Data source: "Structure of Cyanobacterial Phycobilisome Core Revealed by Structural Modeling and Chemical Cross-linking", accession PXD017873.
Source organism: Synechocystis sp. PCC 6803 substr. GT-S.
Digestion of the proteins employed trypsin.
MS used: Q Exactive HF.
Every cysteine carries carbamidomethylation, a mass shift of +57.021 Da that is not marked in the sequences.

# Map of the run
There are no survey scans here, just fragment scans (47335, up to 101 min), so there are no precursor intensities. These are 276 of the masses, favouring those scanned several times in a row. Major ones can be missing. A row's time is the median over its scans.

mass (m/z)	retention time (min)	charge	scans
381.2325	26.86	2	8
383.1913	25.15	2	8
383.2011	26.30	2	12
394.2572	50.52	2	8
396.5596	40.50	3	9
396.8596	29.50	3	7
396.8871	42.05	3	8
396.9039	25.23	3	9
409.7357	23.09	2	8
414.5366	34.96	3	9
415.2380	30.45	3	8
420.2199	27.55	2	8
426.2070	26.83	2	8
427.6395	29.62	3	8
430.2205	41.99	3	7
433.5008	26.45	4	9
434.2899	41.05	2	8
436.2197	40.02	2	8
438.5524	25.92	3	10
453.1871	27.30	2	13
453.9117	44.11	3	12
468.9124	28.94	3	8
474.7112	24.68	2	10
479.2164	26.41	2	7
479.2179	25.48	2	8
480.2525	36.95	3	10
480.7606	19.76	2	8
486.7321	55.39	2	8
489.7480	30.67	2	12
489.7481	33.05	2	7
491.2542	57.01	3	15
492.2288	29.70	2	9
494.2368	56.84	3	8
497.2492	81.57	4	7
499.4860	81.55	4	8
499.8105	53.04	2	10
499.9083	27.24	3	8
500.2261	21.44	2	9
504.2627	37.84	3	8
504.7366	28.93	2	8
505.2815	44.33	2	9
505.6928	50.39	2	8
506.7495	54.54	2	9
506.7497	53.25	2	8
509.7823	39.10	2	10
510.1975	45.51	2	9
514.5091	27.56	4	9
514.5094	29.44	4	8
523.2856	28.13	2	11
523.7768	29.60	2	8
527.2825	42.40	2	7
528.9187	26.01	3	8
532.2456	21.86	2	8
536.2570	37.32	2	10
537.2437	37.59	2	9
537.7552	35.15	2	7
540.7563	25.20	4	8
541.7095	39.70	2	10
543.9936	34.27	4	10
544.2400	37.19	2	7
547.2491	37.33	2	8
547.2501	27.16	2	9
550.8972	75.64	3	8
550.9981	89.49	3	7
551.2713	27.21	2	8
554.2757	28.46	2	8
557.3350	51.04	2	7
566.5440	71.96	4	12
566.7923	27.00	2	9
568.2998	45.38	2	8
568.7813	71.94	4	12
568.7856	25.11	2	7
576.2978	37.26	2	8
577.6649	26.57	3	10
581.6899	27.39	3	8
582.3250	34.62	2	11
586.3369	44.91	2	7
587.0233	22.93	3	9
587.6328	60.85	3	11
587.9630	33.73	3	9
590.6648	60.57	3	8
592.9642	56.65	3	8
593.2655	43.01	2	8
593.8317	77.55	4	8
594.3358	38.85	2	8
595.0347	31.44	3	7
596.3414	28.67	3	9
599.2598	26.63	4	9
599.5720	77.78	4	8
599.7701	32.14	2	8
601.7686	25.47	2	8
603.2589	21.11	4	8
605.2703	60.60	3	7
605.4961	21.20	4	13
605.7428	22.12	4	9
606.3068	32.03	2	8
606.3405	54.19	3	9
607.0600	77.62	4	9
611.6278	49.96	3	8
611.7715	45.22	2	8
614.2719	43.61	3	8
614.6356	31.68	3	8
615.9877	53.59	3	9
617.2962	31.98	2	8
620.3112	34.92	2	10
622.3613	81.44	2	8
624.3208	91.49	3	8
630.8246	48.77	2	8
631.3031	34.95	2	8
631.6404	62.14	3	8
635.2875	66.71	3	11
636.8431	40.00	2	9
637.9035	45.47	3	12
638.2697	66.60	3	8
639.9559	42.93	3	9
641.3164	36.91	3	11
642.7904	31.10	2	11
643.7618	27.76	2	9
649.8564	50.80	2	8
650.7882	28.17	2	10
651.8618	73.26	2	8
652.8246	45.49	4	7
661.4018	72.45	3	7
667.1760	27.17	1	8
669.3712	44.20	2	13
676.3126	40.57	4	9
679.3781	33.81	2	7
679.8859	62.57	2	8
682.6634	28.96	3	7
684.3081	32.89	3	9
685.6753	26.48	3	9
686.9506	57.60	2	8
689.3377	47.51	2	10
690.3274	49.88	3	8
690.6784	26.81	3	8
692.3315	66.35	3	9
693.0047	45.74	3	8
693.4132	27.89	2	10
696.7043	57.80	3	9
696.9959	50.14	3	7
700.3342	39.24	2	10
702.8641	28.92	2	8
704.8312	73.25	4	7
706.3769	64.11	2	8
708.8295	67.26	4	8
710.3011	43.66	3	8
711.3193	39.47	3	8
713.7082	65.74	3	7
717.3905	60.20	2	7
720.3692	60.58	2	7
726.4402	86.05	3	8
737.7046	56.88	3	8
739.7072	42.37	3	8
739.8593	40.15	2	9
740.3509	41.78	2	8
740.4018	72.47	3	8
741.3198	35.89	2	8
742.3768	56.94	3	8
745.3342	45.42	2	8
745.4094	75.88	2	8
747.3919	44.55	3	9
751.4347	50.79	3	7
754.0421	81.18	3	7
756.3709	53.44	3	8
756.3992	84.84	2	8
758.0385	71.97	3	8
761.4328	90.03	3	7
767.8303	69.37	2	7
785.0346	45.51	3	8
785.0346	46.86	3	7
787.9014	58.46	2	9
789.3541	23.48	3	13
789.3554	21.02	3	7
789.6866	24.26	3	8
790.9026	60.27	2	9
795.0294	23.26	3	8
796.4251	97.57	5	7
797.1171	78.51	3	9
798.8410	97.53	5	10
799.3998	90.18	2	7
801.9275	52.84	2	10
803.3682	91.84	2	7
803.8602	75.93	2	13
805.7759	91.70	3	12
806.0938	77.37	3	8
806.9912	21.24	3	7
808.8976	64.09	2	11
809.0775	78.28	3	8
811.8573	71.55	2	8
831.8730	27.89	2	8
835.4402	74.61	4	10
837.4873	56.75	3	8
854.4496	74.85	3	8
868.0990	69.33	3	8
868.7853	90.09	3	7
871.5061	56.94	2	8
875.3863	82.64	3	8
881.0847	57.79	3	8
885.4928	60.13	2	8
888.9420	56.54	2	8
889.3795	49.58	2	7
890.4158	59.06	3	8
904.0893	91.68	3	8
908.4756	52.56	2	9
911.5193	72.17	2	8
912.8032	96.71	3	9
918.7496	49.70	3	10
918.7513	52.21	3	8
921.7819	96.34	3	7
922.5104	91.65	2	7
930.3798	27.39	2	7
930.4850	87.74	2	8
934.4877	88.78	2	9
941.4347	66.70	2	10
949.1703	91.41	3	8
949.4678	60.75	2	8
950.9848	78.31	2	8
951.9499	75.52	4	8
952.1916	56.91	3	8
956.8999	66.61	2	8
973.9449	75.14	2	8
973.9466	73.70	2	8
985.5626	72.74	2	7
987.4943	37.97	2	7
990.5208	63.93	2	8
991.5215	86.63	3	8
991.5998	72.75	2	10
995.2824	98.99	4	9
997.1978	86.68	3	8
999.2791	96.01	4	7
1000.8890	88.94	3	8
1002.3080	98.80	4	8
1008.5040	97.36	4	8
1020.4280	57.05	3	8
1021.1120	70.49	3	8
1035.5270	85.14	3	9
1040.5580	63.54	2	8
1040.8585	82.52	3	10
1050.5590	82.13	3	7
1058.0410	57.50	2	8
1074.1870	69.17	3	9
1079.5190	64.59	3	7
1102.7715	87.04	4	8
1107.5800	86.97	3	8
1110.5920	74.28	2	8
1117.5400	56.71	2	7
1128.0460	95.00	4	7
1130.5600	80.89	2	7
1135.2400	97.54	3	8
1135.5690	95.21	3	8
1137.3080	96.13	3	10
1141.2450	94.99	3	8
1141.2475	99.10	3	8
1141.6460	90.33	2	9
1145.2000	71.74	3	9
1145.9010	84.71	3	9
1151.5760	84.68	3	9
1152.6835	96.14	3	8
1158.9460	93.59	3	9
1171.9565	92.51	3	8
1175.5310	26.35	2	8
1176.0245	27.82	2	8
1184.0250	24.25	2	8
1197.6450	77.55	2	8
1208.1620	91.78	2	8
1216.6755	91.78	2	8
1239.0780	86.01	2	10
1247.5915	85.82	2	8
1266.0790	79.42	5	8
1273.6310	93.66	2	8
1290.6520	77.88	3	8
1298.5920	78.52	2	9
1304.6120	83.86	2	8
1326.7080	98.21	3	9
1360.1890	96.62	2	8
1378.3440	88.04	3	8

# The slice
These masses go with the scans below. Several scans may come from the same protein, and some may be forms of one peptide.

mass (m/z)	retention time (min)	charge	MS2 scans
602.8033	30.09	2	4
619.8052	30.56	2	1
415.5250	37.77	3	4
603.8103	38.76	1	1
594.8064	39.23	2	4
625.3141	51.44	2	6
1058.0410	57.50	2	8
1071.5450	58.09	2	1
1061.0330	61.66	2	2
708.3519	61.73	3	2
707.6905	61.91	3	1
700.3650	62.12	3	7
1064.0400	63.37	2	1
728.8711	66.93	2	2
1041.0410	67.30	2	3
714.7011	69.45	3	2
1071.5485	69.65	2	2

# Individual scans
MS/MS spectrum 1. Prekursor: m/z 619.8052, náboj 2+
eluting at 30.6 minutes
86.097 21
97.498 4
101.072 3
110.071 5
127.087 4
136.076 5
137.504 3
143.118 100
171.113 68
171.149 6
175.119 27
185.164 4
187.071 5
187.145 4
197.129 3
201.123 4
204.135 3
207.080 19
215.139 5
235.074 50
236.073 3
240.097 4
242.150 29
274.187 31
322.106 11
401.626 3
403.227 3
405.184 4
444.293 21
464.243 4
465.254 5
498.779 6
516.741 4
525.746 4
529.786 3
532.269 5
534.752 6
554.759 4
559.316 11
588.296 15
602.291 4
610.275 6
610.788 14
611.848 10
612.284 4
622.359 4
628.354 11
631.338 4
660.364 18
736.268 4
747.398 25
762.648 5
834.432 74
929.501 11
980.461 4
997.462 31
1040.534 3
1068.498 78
Best hit: AVAM[+31.9898]SSTDGLVR, 90%
Peaks accounted for: 86.10 = immonium L/I, 143.12 = a2, 171.11 = b2, 175.12 = y1, 207.08 = AM[+31.9898]-CO internal, 235.07 = AM[+31.9898] internal, 242.15 = b3, 274.19 = y2, 322.11 = AM[+31.9898]S internal, 405.18 = b4, 444.29 = y4, 525.75 = y10-H2O 2+, 534.75 = y10 2+, 559.32 = y5, 660.36 = y6, 747.40 = y7, 834.43 = y8, 997.46 = y9, 1068.50 = y10

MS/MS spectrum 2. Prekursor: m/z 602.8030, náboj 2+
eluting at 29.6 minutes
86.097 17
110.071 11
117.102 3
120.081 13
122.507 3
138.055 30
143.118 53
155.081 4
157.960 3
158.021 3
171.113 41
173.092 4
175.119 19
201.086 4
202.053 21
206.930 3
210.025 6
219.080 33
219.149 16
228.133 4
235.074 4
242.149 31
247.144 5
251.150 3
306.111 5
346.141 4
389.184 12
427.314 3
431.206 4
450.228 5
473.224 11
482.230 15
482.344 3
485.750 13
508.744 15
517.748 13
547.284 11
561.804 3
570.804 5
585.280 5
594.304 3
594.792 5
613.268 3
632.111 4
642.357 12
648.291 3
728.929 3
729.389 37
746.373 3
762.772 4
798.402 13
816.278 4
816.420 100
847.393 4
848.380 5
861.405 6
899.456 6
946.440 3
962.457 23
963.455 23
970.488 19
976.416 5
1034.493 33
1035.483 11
Compared with scan 1, this peptide measures about 34.00 Da lighter. Recurring here: that scan's b2, b3 and y1. Shifted by that mass, divided by the ion's charge: that scan's y9 to 963.46, y10 to 1034.49, y10 2+ to 517.75.
Best hit: AVAM[+15.9949]SSTD[-18.0106]GLVR, 65%; alternatively AVAM[+15.9949]SST[-18.0106]DGLVR, 25%
The doubt is over which residue is modified.
Fragments explained for the first candidate: 86.10 = immonium L/I, 143.12 = a2, 171.11 = b2, 175.12 = y1, 219.08 = AM[+15.9949] internal, 235.07 = M[+15.9949]S internal, 242.15 = b3, 306.11 = AM[+15.9949]S internal, 389.18 = b4, 473.22 = y9-H2O 2+, 482.23 = y9 2+, 485.75 = y10-CH4SO 2+, 508.74 = y10-H2O 2+, 517.75 = y10 2+, 570.80 = precursor-CH4SO 2+, 642.36 = y6, 729.39 = y7, 798.40 = y8-H2O, 816.42 = y8, 899.46 = y9-CH4SO, 963.46 = y9, 970.49 = y10-CH4SO, 1034.49 = y10

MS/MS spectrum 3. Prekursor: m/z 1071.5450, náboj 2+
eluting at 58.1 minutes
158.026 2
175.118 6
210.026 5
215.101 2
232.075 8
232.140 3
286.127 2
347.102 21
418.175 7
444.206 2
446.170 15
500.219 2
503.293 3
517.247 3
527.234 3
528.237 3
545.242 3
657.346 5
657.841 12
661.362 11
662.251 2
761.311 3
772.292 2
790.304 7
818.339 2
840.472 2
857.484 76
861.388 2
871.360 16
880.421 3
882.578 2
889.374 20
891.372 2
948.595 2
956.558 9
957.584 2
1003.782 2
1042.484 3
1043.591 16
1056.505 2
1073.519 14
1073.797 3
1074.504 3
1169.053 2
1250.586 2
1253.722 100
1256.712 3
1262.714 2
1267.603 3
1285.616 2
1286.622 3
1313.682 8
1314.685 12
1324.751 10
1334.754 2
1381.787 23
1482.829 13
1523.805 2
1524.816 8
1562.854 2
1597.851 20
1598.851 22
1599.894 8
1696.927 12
Best hit: [+43.0058]-GMDVVDTGAPISVPVGTGTLGR, 85%
Peaks accounted for: 175.12 = y1, 215.10 = DV internal, 232.08 = b2, 232.14 = y2, 347.10 = b3, 418.18 = a4, 446.17 = b4, 503.29 = y5, 517.25 = a5, 527.23 = b5-H2O, 545.24 = b5, 661.36 = y7, 761.31 = b7, 818.34 = b8, 857.48 = y9, 871.36 = b9-H2O, 889.37 = b9, 956.56 = y10, 1043.59 = y11, 1253.72 = y13, 1267.60 = b13-H2O, 1285.62 = b13, 1286.62 = b13 13C, 1324.75 = y14, 1381.79 = y15, 1482.83 = y16, 1597.85 = y17, 1598.85 = y17 13C, 1696.93 = y18

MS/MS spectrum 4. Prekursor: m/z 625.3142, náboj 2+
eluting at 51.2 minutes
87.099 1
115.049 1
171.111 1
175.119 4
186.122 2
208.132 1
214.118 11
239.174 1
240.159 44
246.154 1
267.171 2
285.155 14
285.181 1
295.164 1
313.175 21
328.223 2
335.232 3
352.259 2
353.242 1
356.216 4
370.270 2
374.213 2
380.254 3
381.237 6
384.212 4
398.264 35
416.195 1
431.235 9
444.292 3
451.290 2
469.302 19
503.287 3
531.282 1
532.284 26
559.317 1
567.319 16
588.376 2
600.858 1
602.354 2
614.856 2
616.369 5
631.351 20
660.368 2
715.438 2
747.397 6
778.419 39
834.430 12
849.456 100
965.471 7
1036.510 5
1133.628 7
Best hit: [+43.0058]-AVAMSSTDGLVR, 40%
Peaks accounted for: 115.05 = b1, 175.12 = y1, 186.12 = a2, 214.12 = b2, 285.16 = b3, 416.20 = b4, 444.29 = y4, 559.32 = y5, 660.37 = y6, 747.40 = y7, 834.43 = y8, 965.47 = y9, 1036.51 = y10

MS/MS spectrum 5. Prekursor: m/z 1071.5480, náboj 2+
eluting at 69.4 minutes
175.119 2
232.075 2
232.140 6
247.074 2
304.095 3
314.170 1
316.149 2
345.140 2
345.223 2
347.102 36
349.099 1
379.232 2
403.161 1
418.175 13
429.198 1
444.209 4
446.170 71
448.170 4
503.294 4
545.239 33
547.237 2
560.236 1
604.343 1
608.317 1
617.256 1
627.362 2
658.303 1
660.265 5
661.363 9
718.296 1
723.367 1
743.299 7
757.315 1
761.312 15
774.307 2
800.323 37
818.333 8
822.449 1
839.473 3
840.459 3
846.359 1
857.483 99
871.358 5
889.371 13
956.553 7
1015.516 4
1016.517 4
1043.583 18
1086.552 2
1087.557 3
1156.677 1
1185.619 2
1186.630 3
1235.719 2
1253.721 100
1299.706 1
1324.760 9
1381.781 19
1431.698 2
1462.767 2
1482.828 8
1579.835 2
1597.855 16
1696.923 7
Same precursor as scan 3, but 11 min later. The peaks in common include that scan's y10, y11, y13, y14, y15, y16, y17 and y18.
Best hit: [+43.0058]-GMDVVDTGAPISVPVGTGTLGR, 90%
Peaks accounted for: 175.12 = y1, 232.08 = b2, 232.14 = y2, 247.07 = MD internal, 314.17 = DVV internal, 316.15 = VDT internal, 345.14 = DTGA internal, 345.22 = y3, 347.10 = b3, 418.18 = a4, 429.20 = DVVD internal, 446.17 = b4, 503.29 = y5, 545.24 = b5, 604.34 = y6, 627.36 = y13 2+, 660.27 = b6, 661.36 = y7, 743.30 = b7-H2O, 761.31 = b7, 800.32 = b8-H2O, 818.33 = b8, 839.47 = y9-H2O, 840.46 = y9-NH3, 857.48 = y9, 871.36 = b9-H2O, 889.37 = b9, 956.55 = y10, 1043.58 = y11, 1156.68 = y12, 1235.72 = y13-H2O, 1253.72 = y13, 1324.76 = y14, 1381.78 = y15, 1482.83 = y16, 1579.84 = y17-H2O, 1597.86 = y17, 1696.92 = y18

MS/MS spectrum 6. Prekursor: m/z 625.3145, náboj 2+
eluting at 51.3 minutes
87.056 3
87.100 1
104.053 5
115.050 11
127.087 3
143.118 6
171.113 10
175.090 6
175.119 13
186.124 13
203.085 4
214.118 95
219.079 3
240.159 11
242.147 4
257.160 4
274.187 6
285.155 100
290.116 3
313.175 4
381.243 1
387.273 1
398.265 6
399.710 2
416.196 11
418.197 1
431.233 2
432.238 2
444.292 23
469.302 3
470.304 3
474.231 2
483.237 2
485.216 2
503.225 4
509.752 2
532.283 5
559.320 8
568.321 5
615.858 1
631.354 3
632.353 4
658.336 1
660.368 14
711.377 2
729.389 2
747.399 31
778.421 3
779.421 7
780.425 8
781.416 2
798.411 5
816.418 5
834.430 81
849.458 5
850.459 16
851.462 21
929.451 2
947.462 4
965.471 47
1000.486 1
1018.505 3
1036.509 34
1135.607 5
Compared with scan 1, this peptide measures about 11.02 Da heavier. The peaks in common include scan 1's y1, y2, y4, y5, y6, y7 and y8. Moved by the same mass: that scan's b4 to 416.20.
Best hit: [+43.0058]-AVAMSSTDGLVR, 85%
Peaks accounted for: 87.06 = a1, 104.05 = immonium M, 115.05 = b1, 143.12 = VA-CO internal, 171.11 = VA internal, 175.09 = AM-CO internal, 175.12 = y1, 186.12 = a2, 203.09 = AM internal, 214.12 = b2, 219.08 = MS internal, 257.16 = a3, 274.19 = y2, 285.16 = b3, 290.12 = AMS internal, 387.27 = y3, 416.20 = b4, 444.29 = y4, 474.23 = y9-H2O 2+, 483.24 = y9 2+, 485.22 = b5-H2O, 503.23 = b5, 509.75 = y10-H2O 2+, 559.32 = y5, 660.37 = y6, 729.39 = y7-H2O, 747.40 = y7, 816.42 = y8-H2O, 834.43 = y8, 947.46 = y9-H2O, 965.47 = y9, 1018.51 = y10-H2O, 1036.51 = y10

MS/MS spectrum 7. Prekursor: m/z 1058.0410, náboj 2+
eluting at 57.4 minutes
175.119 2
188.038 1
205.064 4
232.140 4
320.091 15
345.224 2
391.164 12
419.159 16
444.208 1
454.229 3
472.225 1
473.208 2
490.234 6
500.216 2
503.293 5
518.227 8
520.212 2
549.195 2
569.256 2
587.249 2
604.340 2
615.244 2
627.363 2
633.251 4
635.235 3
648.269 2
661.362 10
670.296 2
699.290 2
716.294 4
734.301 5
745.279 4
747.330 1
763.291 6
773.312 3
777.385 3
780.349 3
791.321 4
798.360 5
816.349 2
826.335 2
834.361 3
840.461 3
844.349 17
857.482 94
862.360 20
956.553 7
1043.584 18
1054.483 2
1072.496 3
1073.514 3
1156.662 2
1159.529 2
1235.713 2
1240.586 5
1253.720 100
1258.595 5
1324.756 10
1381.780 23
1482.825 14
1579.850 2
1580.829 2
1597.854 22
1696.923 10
Against scan 3, this peptide measures about 27.01 Da lighter. Shared peaks include scan 3's y10, y11, y13, y14, y15, y16, y17 and y18. Shifted by that mass: that scan's b2 to 205.06, b3 to 320.09, b4 to 419.16, b5 to 518.23, b7 to 734.30.
Best hit: GM[+15.9949]DVVDTGAPISVPVGTGTLGR, 99%
Peaks accounted for: 175.12 = y1, 205.06 = b2, 232.14 = y2, 320.09 = b3, 345.22 = y3, 391.16 = a4, 419.16 = b4, 454.23 = b5-CH4SO, 490.23 = a5, 500.22 = b5-H2O, 503.29 = y5, 518.23 = b5, 569.26 = b6-CH4SO, 604.34 = y6, 615.24 = b6-H2O, 627.36 = y13 2+, 633.25 = b6, 661.36 = y7, 716.29 = b7-H2O, 734.30 = b7, 773.31 = b8-H2O, 791.32 = b8, 798.36 = b9-CH4SO, 834.36 = a9, 840.46 = y9-NH3, 844.35 = b9-H2O, 857.48 = y9, 862.36 = b9, 956.55 = y10, 1043.58 = y11, 1054.48 = b11-H2O, 1072.50 = b11, 1156.66 = y12, 1159.53 = b12, 1235.71 = y13-H2O, 1240.59 = b13-H2O, 1253.72 = y13, 1258.60 = b13, 1324.76 = y14, 1381.78 = y15, 1482.83 = y16, 1579.85 = y17-H2O, 1580.83 = y17-NH3, 1597.85 = y17, 1696.92 = y18

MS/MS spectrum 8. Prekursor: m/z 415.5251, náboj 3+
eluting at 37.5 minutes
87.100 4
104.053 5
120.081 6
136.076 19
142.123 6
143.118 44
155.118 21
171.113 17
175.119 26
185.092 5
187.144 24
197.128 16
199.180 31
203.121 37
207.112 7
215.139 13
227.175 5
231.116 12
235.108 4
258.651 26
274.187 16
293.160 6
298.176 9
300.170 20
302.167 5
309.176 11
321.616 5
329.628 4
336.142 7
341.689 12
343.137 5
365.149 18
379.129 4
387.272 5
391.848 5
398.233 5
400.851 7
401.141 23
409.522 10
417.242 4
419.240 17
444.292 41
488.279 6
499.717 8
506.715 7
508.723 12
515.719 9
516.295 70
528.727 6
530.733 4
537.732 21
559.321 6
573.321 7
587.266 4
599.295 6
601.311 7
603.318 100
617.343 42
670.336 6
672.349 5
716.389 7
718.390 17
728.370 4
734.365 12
Against scan 6, the neutral mass is about 5.06 Da lighter. Shared peaks include scan 6's y1, y2, y3 and y4.
Best hit: AVAMSSTDGLVR plus a calcium ion in place of two protons (+37.947 Da), site not determined, 90%
Peaks accounted for: 104.05 = immonium M, 143.12 = a2, 171.11 = b2, 175.12 = y1, 274.19 = y2, 387.27 = y3, 391.85 = y11 3+, 409.52 = precursor-H2O 3+, 444.29 = y4, 528.73 = y10-H2O 2+, 537.73 = y10 2+, 587.27 = y11 2+

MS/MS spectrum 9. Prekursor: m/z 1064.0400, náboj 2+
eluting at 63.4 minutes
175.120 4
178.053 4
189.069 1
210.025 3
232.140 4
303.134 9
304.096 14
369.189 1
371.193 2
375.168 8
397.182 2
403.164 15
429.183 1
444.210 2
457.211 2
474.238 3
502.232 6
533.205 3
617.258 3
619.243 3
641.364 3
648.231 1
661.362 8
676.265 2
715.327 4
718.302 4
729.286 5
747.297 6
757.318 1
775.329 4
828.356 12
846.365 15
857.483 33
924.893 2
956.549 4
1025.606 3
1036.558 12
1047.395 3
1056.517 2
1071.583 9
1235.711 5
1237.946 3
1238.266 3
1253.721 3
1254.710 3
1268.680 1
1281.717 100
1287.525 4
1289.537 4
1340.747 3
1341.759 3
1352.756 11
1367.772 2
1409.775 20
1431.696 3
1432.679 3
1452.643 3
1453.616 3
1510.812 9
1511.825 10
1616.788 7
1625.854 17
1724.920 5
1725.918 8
Against scan 7, this peptide measures about 12.00 Da heavier. The peaks in common include that scan's y1, y2, y7, y9 and y10.
Best hit: GMDVVDTGAPIS[+27.9949]VPVGTGTLGR, 90%
Peaks accounted for: 175.12 = y1, 189.07 = b2, 232.14 = y2, 304.10 = b3, 375.17 = a4, 403.16 = b4, 474.24 = a5, 502.23 = b5, 617.26 = b6, 641.36 = y13 2+, 661.36 = y7, 718.30 = b7, 757.32 = b8-H2O, 775.33 = b8, 828.36 = b9-H2O, 846.37 = b9, 857.48 = y9, 956.55 = y10, 1056.52 = b11, 1071.58 = y11, 1281.72 = y13, 1352.76 = y14, 1409.78 = y15, 1510.81 = y16, 1511.83 = y16 13C, 1625.85 = y17, 1724.92 = y18, 1725.92 = y18 13C

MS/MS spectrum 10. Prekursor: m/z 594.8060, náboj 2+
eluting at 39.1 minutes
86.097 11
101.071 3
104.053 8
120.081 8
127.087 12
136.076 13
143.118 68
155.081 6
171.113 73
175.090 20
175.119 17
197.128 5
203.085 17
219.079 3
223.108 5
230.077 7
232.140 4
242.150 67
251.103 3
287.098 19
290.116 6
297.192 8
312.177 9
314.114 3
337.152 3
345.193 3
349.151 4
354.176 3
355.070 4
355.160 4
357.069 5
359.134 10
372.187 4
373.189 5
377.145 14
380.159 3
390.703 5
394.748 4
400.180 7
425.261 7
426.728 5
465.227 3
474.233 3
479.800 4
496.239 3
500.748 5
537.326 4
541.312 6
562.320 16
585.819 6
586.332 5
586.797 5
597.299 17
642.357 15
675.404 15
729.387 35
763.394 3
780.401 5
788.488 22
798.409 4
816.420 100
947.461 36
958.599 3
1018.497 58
Against scan 1, the neutral mass is about 50.00 Da lighter. Recurring here: that scan's b2, b3 and y1. Shifted by that mass: that scan's y9 to 947.46, y10 to 1018.50.
Best hit: AVAMSSTD[-18.0106]GLVR, 85%
Peaks accounted for: 86.10 = immonium L/I, 104.05 = immonium M, 143.12 = a2, 171.11 = b2, 175.09 = AM-CO internal, 175.12 = y1, 203.09 = AM internal, 219.08 = MS internal, 242.15 = b3, 290.12 = AMS internal, 345.19 = a4, 373.19 = b4, 377.15 = AMSS internal, 465.23 = y9-H2O 2+, 474.23 = y9 2+, 500.75 = y10-H2O 2+, 541.31 = y5, 642.36 = y6, 729.39 = y7, 798.41 = y8-H2O, 816.42 = y8, 947.46 = y9, 1018.50 = y10

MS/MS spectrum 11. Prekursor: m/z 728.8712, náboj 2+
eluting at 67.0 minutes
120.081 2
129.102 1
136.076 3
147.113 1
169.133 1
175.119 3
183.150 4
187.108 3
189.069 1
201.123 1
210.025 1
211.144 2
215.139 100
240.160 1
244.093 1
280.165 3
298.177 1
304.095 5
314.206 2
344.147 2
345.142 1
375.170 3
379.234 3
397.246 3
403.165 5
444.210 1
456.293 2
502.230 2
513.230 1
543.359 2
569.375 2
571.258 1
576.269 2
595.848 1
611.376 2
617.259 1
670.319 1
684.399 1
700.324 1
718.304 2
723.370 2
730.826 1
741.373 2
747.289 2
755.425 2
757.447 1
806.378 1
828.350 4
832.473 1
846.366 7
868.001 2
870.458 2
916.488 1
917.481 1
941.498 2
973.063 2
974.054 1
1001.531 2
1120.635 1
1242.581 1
Relative to scan 9, the neutral mass is about 670.34 Da lighter. Shared peaks include that scan's b2, b3, b4, b5, b6, b7 and b9. Shifted by that mass: that scan's y13 to 611.38 (y6 here).
Best hit: GMDVVDTGAPISVPV, 99%
Peaks accounted for: 183.15 = PI-CO internal, 187.11 = SV internal, 189.07 = b2, 201.12 = IS internal, 211.14 = PI internal, 215.14 = y2, 280.17 = PIS-H2O internal, 298.18 = PIS internal, 304.10 = b3, 314.21 = y3, 345.14 = DTGA internal, 375.17 = a4, 397.25 = PISV internal, 403.17 = b4, 502.23 = b5, 611.38 = y6, 617.26 = b6, 718.30 = b7, 828.35 = b9-H2O, 846.37 = b9

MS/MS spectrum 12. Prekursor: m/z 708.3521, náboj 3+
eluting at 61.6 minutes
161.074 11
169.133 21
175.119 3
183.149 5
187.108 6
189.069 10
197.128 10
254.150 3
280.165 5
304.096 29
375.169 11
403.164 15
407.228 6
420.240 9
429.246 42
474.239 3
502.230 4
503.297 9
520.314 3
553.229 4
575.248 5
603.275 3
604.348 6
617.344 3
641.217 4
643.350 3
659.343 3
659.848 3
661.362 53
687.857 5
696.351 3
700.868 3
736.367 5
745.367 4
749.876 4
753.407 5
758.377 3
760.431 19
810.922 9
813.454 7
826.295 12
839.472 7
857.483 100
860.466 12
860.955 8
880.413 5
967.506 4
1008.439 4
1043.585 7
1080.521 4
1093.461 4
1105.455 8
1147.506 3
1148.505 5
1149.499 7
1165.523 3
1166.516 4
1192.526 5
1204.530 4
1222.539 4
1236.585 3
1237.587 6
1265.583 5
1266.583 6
Against scan 9, the neutral mass is about 4.03 Da lighter. The peaks in common include scan 9's b2, b3, b4, b5, y1, y7 and y9.
Best hit: GMDVVDTGAPISVPVGTGTLGR and an aluminium ion in place of three protons (+23.958 Da), position not fixed by the fragments, 90%
Peaks accounted for: 161.07 = a2, 169.13 = VP-CO internal, 175.12 = y1, 187.11 = SV internal, 189.07 = b2, 197.13 = VP internal, 254.15 = PVG internal, 304.10 = b3, 375.17 = a4, 403.16 = b4, 420.24 = y9-H2O 2+, 429.25 = y9 2+, 474.24 = a5, 502.23 = b5, 503.30 = y5, 641.22 = b6, 643.35 = y7-H2O, 661.36 = y7, 760.43 = y8, 839.47 = y9-H2O, 857.48 = y9, 1043.59 = y11

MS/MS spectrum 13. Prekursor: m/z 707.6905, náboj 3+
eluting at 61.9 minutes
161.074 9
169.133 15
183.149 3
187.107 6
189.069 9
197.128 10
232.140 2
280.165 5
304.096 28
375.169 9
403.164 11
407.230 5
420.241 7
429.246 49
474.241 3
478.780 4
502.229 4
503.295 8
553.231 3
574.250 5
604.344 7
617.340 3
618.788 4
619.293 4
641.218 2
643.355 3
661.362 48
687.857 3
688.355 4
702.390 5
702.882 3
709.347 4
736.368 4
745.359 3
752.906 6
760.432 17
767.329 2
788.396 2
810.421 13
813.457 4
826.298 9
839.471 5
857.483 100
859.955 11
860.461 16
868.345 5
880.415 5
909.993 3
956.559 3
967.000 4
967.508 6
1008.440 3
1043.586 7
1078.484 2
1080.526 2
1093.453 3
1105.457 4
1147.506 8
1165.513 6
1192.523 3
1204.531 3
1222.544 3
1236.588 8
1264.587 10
Best hit: not identified

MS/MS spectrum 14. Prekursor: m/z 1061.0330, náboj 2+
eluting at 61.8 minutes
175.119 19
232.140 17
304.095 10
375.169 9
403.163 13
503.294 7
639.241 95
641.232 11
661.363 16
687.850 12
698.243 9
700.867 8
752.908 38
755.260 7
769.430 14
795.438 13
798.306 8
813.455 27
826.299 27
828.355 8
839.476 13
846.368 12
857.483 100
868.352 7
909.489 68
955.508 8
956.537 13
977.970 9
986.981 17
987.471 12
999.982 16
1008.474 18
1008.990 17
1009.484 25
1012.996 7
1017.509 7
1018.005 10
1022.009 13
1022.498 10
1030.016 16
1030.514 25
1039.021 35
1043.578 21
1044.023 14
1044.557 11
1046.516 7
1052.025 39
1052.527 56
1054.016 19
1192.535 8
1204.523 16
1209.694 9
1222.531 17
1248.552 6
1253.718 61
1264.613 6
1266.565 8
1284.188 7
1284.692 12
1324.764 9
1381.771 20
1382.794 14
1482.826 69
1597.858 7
Against scan 12, the neutral mass is about 1.98 Da lighter. Shared peaks include scan 12's b3, b4, y1, y5, y7, y9 and y11. Shifted by that mass: scan 12's b6 to 639.24.
Best hit: GMDVVDTGAPISVPVGTGTLGR with a sodium ion in place of a proton (+21.982 Da) (unlocalised), 90%
Peaks accounted for: 175.12 = y1, 232.14 = y2, 304.10 = b3, 375.17 = a4, 403.16 = b4, 503.29 = y5, 639.24 = b6, 661.36 = y7, 839.48 = y9-H2O, 857.48 = y9, 868.35 = b9, 909.49 = y19 2+, 1043.58 = y11, 1052.03 = precursor-H2O 2+, 1052.53 = precursor-NH3 2+, 1253.72 = y13, 1324.76 = y14, 1381.77 = y15, 1482.83 = y16

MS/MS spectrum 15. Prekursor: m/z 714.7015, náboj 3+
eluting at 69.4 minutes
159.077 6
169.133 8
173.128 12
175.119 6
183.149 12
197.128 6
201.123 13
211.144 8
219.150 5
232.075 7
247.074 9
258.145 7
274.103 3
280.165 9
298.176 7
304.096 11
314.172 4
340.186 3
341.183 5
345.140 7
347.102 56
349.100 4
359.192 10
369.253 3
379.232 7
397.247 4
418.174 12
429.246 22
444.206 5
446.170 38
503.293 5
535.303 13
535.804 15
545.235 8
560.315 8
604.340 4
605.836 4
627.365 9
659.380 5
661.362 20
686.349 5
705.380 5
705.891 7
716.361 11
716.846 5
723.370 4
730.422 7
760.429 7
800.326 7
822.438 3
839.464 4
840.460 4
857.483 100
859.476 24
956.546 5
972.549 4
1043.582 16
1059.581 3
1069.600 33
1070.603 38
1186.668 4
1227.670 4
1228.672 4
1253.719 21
Same neutral mass as scan 5, in a different charge state and at about the same time. Recurring here: scan 5's y5, y6, y7, y9, y10, y11, y13 and y13 2+.
Best hit: [+43.0058]-GMDVVDTGAPISVPVGTGTLGR, 90%
Peaks accounted for: 159.08 = TG internal, 169.13 = VP-CO internal, 173.13 = IS-CO internal, 175.12 = y1, 183.15 = PI-CO internal, 197.13 = VP internal, 201.12 = IS internal, 211.14 = PI internal, 232.08 = b2, 247.07 = MD internal, 258.15 = VGT internal, 274.10 = DTG internal, 280.17 = PIS-H2O internal, 298.18 = PIS internal, 314.17 = DVV internal, 345.14 = DTGA internal, 347.10 = b3, 397.25 = PISV internal, 418.17 = a4, 429.25 = y9 2+, 446.17 = b4, 503.29 = y5, 545.24 = b5, 604.34 = y6, 627.37 = y13 2+, 661.36 = y7, 760.43 = y8, 800.33 = b8-H2O, 840.46 = y9-NH3, 857.48 = y9, 956.55 = y10, 1043.58 = y11, 1253.72 = y13

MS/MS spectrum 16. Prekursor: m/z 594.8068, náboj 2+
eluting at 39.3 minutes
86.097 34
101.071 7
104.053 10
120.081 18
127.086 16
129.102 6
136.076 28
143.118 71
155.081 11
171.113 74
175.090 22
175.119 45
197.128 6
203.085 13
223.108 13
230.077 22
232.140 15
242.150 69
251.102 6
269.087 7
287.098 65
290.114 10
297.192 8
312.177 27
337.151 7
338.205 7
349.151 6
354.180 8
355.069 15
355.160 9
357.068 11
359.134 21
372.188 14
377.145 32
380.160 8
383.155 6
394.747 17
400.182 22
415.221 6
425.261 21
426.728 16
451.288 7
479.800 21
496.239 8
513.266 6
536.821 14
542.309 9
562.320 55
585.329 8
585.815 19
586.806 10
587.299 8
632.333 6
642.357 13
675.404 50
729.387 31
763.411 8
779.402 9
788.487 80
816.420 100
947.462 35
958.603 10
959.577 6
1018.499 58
Same precursor as scan 10 and at about the same time. Shared peaks include that scan's b2, b3, y1, y6, y7, y8, y9 and y10.
Best hit: AVAMSSTD[-18.0106]GLVR, 60%; alternatively AVAMSST[-18.0106]DGLVR, 25%
The doubt is over which residue is modified.
Fragments explained for the first candidate: 86.10 = immonium L/I, 104.05 = immonium M, 143.12 = a2, 171.11 = b2, 175.12 = y1, 242.15 = b3, 290.11 = AMS internal, 642.36 = y6, 729.39 = y7, 816.42 = y8, 947.46 = y9, 1018.50 = y10

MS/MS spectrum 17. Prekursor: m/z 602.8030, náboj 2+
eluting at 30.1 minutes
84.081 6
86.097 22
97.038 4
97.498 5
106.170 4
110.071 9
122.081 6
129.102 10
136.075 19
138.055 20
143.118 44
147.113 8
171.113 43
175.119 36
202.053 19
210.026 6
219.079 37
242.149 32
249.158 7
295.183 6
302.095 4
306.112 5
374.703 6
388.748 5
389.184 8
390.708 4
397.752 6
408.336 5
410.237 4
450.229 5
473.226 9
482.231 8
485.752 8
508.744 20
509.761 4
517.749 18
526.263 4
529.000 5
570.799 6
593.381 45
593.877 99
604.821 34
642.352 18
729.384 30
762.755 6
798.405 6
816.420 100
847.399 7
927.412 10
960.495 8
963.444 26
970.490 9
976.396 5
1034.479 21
Against scan 10, the neutral mass is about 15.99 Da heavier. Shared peaks include scan 10's b2, b3, y1, y6, y7 and y8. Shifted by that mass, divided by the ion's charge: scan 10's b4 to 389.18, y9 to 963.44, y9 2+ to 482.23, y10 to 1034.48.
Best hit: AVAM[+15.9949]SSTD[-18.0106]GLVR, 65%; alternatively AVAM[+15.9949]SST[-18.0106]DGLVR, 25%
The doubt is over which residue is modified.
Fragments explained for the first candidate: 86.10 = immonium L/I, 143.12 = a2, 171.11 = b2, 175.12 = y1, 219.08 = AM[+15.9949] internal, 242.15 = b3, 306.11 = AM[+15.9949]S internal, 389.18 = b4, 450.23 = y9-CH4SO 2+, 473.23 = y9-H2O 2+, 482.23 = y9 2+, 485.75 = y10-CH4SO 2+, 508.74 = y10-H2O 2+, 517.75 = y10 2+, 570.80 = precursor-CH4SO 2+, 642.35 = y6, 729.38 = y7, 798.41 = y8-H2O, 816.42 = y8, 963.44 = y9, 970.49 = y10-CH4SO, 1034.48 = y10

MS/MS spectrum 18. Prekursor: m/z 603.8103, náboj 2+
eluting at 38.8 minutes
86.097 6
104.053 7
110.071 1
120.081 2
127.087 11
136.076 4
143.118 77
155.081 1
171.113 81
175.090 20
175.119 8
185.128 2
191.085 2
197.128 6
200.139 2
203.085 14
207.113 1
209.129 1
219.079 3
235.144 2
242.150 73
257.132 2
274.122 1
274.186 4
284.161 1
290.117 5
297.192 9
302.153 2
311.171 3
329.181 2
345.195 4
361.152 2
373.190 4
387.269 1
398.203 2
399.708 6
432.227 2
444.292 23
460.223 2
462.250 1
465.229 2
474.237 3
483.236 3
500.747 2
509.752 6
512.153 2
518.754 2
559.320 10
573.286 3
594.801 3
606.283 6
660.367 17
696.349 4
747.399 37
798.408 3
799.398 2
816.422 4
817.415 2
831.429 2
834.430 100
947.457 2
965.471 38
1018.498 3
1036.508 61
Against scan 10, this peptide measures about 18.01 Da heavier. Recurring here: that scan's b2, b3, b4 and y1. Moved by the same mass: scan 10's y5 to 559.32, y6 to 660.37, y7 to 747.40, y8 to 834.43, y9 to 965.47.
Best hit: AVAMSSTDGLVR, 99%
Peaks accounted for: 86.10 = immonium L/I, 104.05 = immonium M, 143.12 = a2, 171.11 = b2, 175.09 = AM-CO internal, 175.12 = y1, 191.09 = MS-CO internal, 203.09 = AM internal, 219.08 = MS internal, 242.15 = b3, 274.19 = y2, 290.12 = AMS internal, 302.15 = VAM internal, 345.20 = a4, 373.19 = b4, 387.27 = y3, 432.23 = a5, 444.29 = y4, 460.22 = b5, 474.24 = y9-H2O 2+, 483.24 = y9 2+, 509.75 = y10-H2O 2+, 518.75 = y10 2+, 559.32 = y5, 594.80 = precursor-H2O 2+, 660.37 = y6, 747.40 = y7, 816.42 = y8-H2O, 834.43 = y8, 947.46 = y9-H2O, 965.47 = y9, 1018.50 = y10-H2O, 1036.51 = y10

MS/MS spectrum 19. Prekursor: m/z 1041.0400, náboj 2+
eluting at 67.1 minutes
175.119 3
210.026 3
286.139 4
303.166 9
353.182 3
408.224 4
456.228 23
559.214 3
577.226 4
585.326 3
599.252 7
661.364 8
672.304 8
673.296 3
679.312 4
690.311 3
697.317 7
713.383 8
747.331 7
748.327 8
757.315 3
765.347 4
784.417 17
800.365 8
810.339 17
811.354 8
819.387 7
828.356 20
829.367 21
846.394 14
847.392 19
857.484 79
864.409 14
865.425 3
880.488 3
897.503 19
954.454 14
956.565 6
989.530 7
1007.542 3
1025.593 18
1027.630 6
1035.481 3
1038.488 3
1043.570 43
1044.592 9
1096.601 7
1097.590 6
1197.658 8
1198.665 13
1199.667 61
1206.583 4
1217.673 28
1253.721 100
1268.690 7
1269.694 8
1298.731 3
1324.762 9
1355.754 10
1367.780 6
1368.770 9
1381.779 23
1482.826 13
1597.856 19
Best hit: GMD[-18.0106]VVDTGAPISVPVGTGTLGR, 35%
Peaks accounted for: 175.12 = y1, 599.25 = b6, 661.36 = y7, 757.32 = b8, 800.37 = a9, 810.34 = b9-H2O, 828.36 = b9, 829.37 = b9 13C, 857.48 = y9, 1038.49 = b11, 1206.58 = b13-H2O, 1253.72 = y13, 1324.76 = y14, 1381.78 = y15, 1482.83 = y16, 1597.86 = y17

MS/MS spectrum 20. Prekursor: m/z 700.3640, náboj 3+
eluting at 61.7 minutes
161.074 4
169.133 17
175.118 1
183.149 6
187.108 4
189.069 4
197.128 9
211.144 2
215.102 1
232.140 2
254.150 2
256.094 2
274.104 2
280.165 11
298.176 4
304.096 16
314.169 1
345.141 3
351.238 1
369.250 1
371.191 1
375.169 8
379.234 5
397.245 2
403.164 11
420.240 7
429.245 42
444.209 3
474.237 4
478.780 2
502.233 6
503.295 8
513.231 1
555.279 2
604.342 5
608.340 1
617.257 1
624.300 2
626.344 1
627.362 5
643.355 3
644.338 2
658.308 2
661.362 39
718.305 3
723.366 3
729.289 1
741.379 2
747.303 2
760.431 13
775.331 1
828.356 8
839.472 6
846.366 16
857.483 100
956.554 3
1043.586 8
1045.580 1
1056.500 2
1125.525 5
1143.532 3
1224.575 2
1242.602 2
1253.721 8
Against scan 7, the neutral mass is about 16.00 Da lighter. Recurring here: scan 7's y5, y6, y7, y9, y10, y11, y13 and y13 2+. Shifted by that mass: that scan's b2 to 189.07, b3 to 304.10, b4 to 403.16, b5 to 502.23, b6 to 617.26.
Best hit: GMDVVDTGAPISVPVGTGTLGR, 99%
Peaks accounted for: 161.07 = a2, 169.13 = VP-CO internal, 175.12 = y1, 183.15 = PI-CO internal, 187.11 = SV internal, 189.07 = b2, 197.13 = VP internal, 211.14 = PI internal, 215.10 = DV internal, 232.14 = y2, 254.15 = PVG internal, 256.09 = DTG-H2O internal, 274.10 = DTG internal, 280.17 = PIS-H2O internal, 298.18 = PIS internal, 304.10 = b3, 314.17 = DVV internal, 345.14 = DTGA internal, 375.17 = a4, 397.25 = PISV internal, 403.16 = b4, 420.24 = y9-H2O 2+, 429.25 = y9 2+, 474.24 = a5, 478.78 = y10 2+, 502.23 = b5, 503.30 = y5, 604.34 = y6, 617.26 = b6, 627.36 = y13 2+, 643.36 = y7-H2O, 644.34 = y7-NH3, 661.36 = y7, 718.31 = b7, 760.43 = y8, 775.33 = b8, 828.36 = b9-H2O, 839.47 = y9-H2O, 846.37 = b9, 857.48 = y9, 956.55 = y10, 1043.59 = y11, 1056.50 = b11, 1125.53 = b12-H2O, 1143.53 = b12, 1242.60 = b13, 1253.72 = y13

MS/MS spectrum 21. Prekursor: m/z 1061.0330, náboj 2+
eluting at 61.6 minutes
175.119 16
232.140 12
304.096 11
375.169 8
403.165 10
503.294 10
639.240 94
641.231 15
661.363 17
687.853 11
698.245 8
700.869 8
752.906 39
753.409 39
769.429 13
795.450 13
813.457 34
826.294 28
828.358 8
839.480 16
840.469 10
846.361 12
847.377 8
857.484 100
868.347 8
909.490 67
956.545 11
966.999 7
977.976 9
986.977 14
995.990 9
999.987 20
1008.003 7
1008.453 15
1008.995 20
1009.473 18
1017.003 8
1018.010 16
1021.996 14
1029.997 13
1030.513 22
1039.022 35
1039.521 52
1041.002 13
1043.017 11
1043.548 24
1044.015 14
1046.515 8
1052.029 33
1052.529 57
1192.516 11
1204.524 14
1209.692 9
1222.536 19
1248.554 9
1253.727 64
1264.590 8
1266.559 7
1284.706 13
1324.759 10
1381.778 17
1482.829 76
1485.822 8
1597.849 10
The same precursor as scan 14 and at about the same time. Shared peaks include scan 14's y5, y7, y9, y13, y14, y15, y16 and y19 2+.
Best hit: GMDVVDTGAPISVPVGTGTLGR plus a sodium ion in place of a proton (+21.982 Da), site not determined, 90%
Peaks accounted for: 175.12 = y1, 232.14 = y2, 304.10 = b3, 375.17 = a4, 403.17 = b4, 503.29 = y5, 639.24 = b6, 661.36 = y7, 839.48 = y9-H2O, 857.48 = y9, 868.35 = b9, 909.49 = y19 2+, 956.55 = y10, 967.00 = y20 2+, 1052.03 = precursor-H2O 2+, 1052.53 = precursor-NH3 2+, 1253.73 = y13, 1264.59 = b13, 1324.76 = y14, 1381.78 = y15, 1482.83 = y16

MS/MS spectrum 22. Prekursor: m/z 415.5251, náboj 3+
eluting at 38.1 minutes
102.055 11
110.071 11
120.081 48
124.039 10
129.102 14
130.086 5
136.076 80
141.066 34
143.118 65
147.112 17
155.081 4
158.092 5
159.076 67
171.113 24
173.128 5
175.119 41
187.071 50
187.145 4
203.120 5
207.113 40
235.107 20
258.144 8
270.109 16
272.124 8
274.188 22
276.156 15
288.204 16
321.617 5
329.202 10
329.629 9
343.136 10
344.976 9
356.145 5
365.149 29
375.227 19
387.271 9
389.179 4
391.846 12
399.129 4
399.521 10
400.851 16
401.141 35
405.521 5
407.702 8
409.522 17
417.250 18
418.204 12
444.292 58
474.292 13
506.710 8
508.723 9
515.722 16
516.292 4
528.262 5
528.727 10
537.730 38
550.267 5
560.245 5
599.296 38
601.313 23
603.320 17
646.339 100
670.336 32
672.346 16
Best hit: AVAMSSTDGLVR with a calcium ion in place of two protons (+37.947 Da); the site is not settled, 40%
Peaks accounted for: 143.12 = a2, 158.09 = y1-NH3, 171.11 = b2, 175.12 = y1, 274.19 = y2, 387.27 = y3, 391.85 = y11 3+, 409.52 = precursor-H2O 3+, 444.29 = y4, 528.73 = y10-H2O 2+, 537.73 = y10 2+

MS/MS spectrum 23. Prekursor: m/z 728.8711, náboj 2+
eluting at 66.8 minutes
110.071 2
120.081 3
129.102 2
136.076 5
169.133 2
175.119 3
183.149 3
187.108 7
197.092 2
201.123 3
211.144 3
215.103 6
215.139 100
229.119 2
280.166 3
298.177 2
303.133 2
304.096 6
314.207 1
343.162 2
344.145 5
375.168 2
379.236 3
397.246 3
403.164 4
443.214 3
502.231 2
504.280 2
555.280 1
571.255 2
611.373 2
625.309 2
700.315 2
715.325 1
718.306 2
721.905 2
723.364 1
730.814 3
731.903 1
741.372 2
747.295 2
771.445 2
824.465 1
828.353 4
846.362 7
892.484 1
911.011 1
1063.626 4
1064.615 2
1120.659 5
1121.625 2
Same precursor as scan 11 and at about the same time. Shared peaks include that scan's b3, b4, b5, b7, b9, y2, y3 and y6.
Best hit: GMDVVDTGAPISVPV, 99%
Peaks accounted for: 183.15 = PI-CO internal, 187.11 = SV internal, 201.12 = IS internal, 211.14 = PI internal, 215.10 = DV internal, 215.14 = y2, 280.17 = PIS-H2O internal, 298.18 = PIS internal, 304.10 = b3, 314.21 = y3, 375.17 = a4, 397.25 = PISV internal, 403.16 = b4, 502.23 = b5, 611.37 = y6, 718.31 = b7, 828.35 = b9-H2O, 846.36 = b9

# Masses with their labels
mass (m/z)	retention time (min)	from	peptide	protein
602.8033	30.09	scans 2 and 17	AVAM[+15.9949]SSTD[-18.0106]GLVR (site uncertain)	atpD
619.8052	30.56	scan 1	AVAM[+31.9898]SSTDGLVR	atpD
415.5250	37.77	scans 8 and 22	AVAMSSTDGLVR + a calcium ion in place of two protons (+37.947 Da) (site open)	atpD
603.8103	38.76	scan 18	AVAMSSTDGLVR	atpD
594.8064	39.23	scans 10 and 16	AVAMSSTD[-18.0106]GLVR	atpD
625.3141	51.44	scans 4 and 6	[+43.0058]-AVAMSSTDGLVR	atpD
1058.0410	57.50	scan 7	GM[+15.9949]DVVDTGAPISVPVGTGTLGR	atpD
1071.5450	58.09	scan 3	[+43.0058]-GMDVVDTGAPISVPVGTGTLGR	atpD
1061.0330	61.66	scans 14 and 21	GMDVVDTGAPISVPVGTGTLGR with a sodium ion in place of a proton (+21.982 Da); the site is not settled	atpD
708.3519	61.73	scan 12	GMDVVDTGAPISVPVGTGTLGR with an aluminium ion in place of three protons (+23.958 Da); the site is not settled	atpD
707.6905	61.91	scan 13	unknown	-
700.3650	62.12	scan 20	GMDVVDTGAPISVPVGTGTLGR	atpD
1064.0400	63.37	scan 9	GMDVVDTGAPIS[+27.9949]VPVGTGTLGR	atpD
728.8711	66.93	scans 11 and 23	GMDVVDTGAPISVPV	atpD
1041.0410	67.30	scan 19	GMD[-18.0106]VVDTGAPISVPVGTGTLGR (only a guess)	atpD, if the peptide is right
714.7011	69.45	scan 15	[+43.0058]-GMDVVDTGAPISVPVGTGTLGR	atpD
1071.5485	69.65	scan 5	[+43.0058]-GMDVVDTGAPISVPVGTGTLGR	atpD

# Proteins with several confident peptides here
- Scans 1, 2, 3, 5, 6, 7, 8, 9, 10, 11, 12, 14, 15, 16, 17, 18, 20, 21 and 23: 3 peptides of ATP synthase subunit beta (atpD, P26527). These scans cover residues 66-99 of its 483 residues. Scans 4, 19 and 22 may belong here too.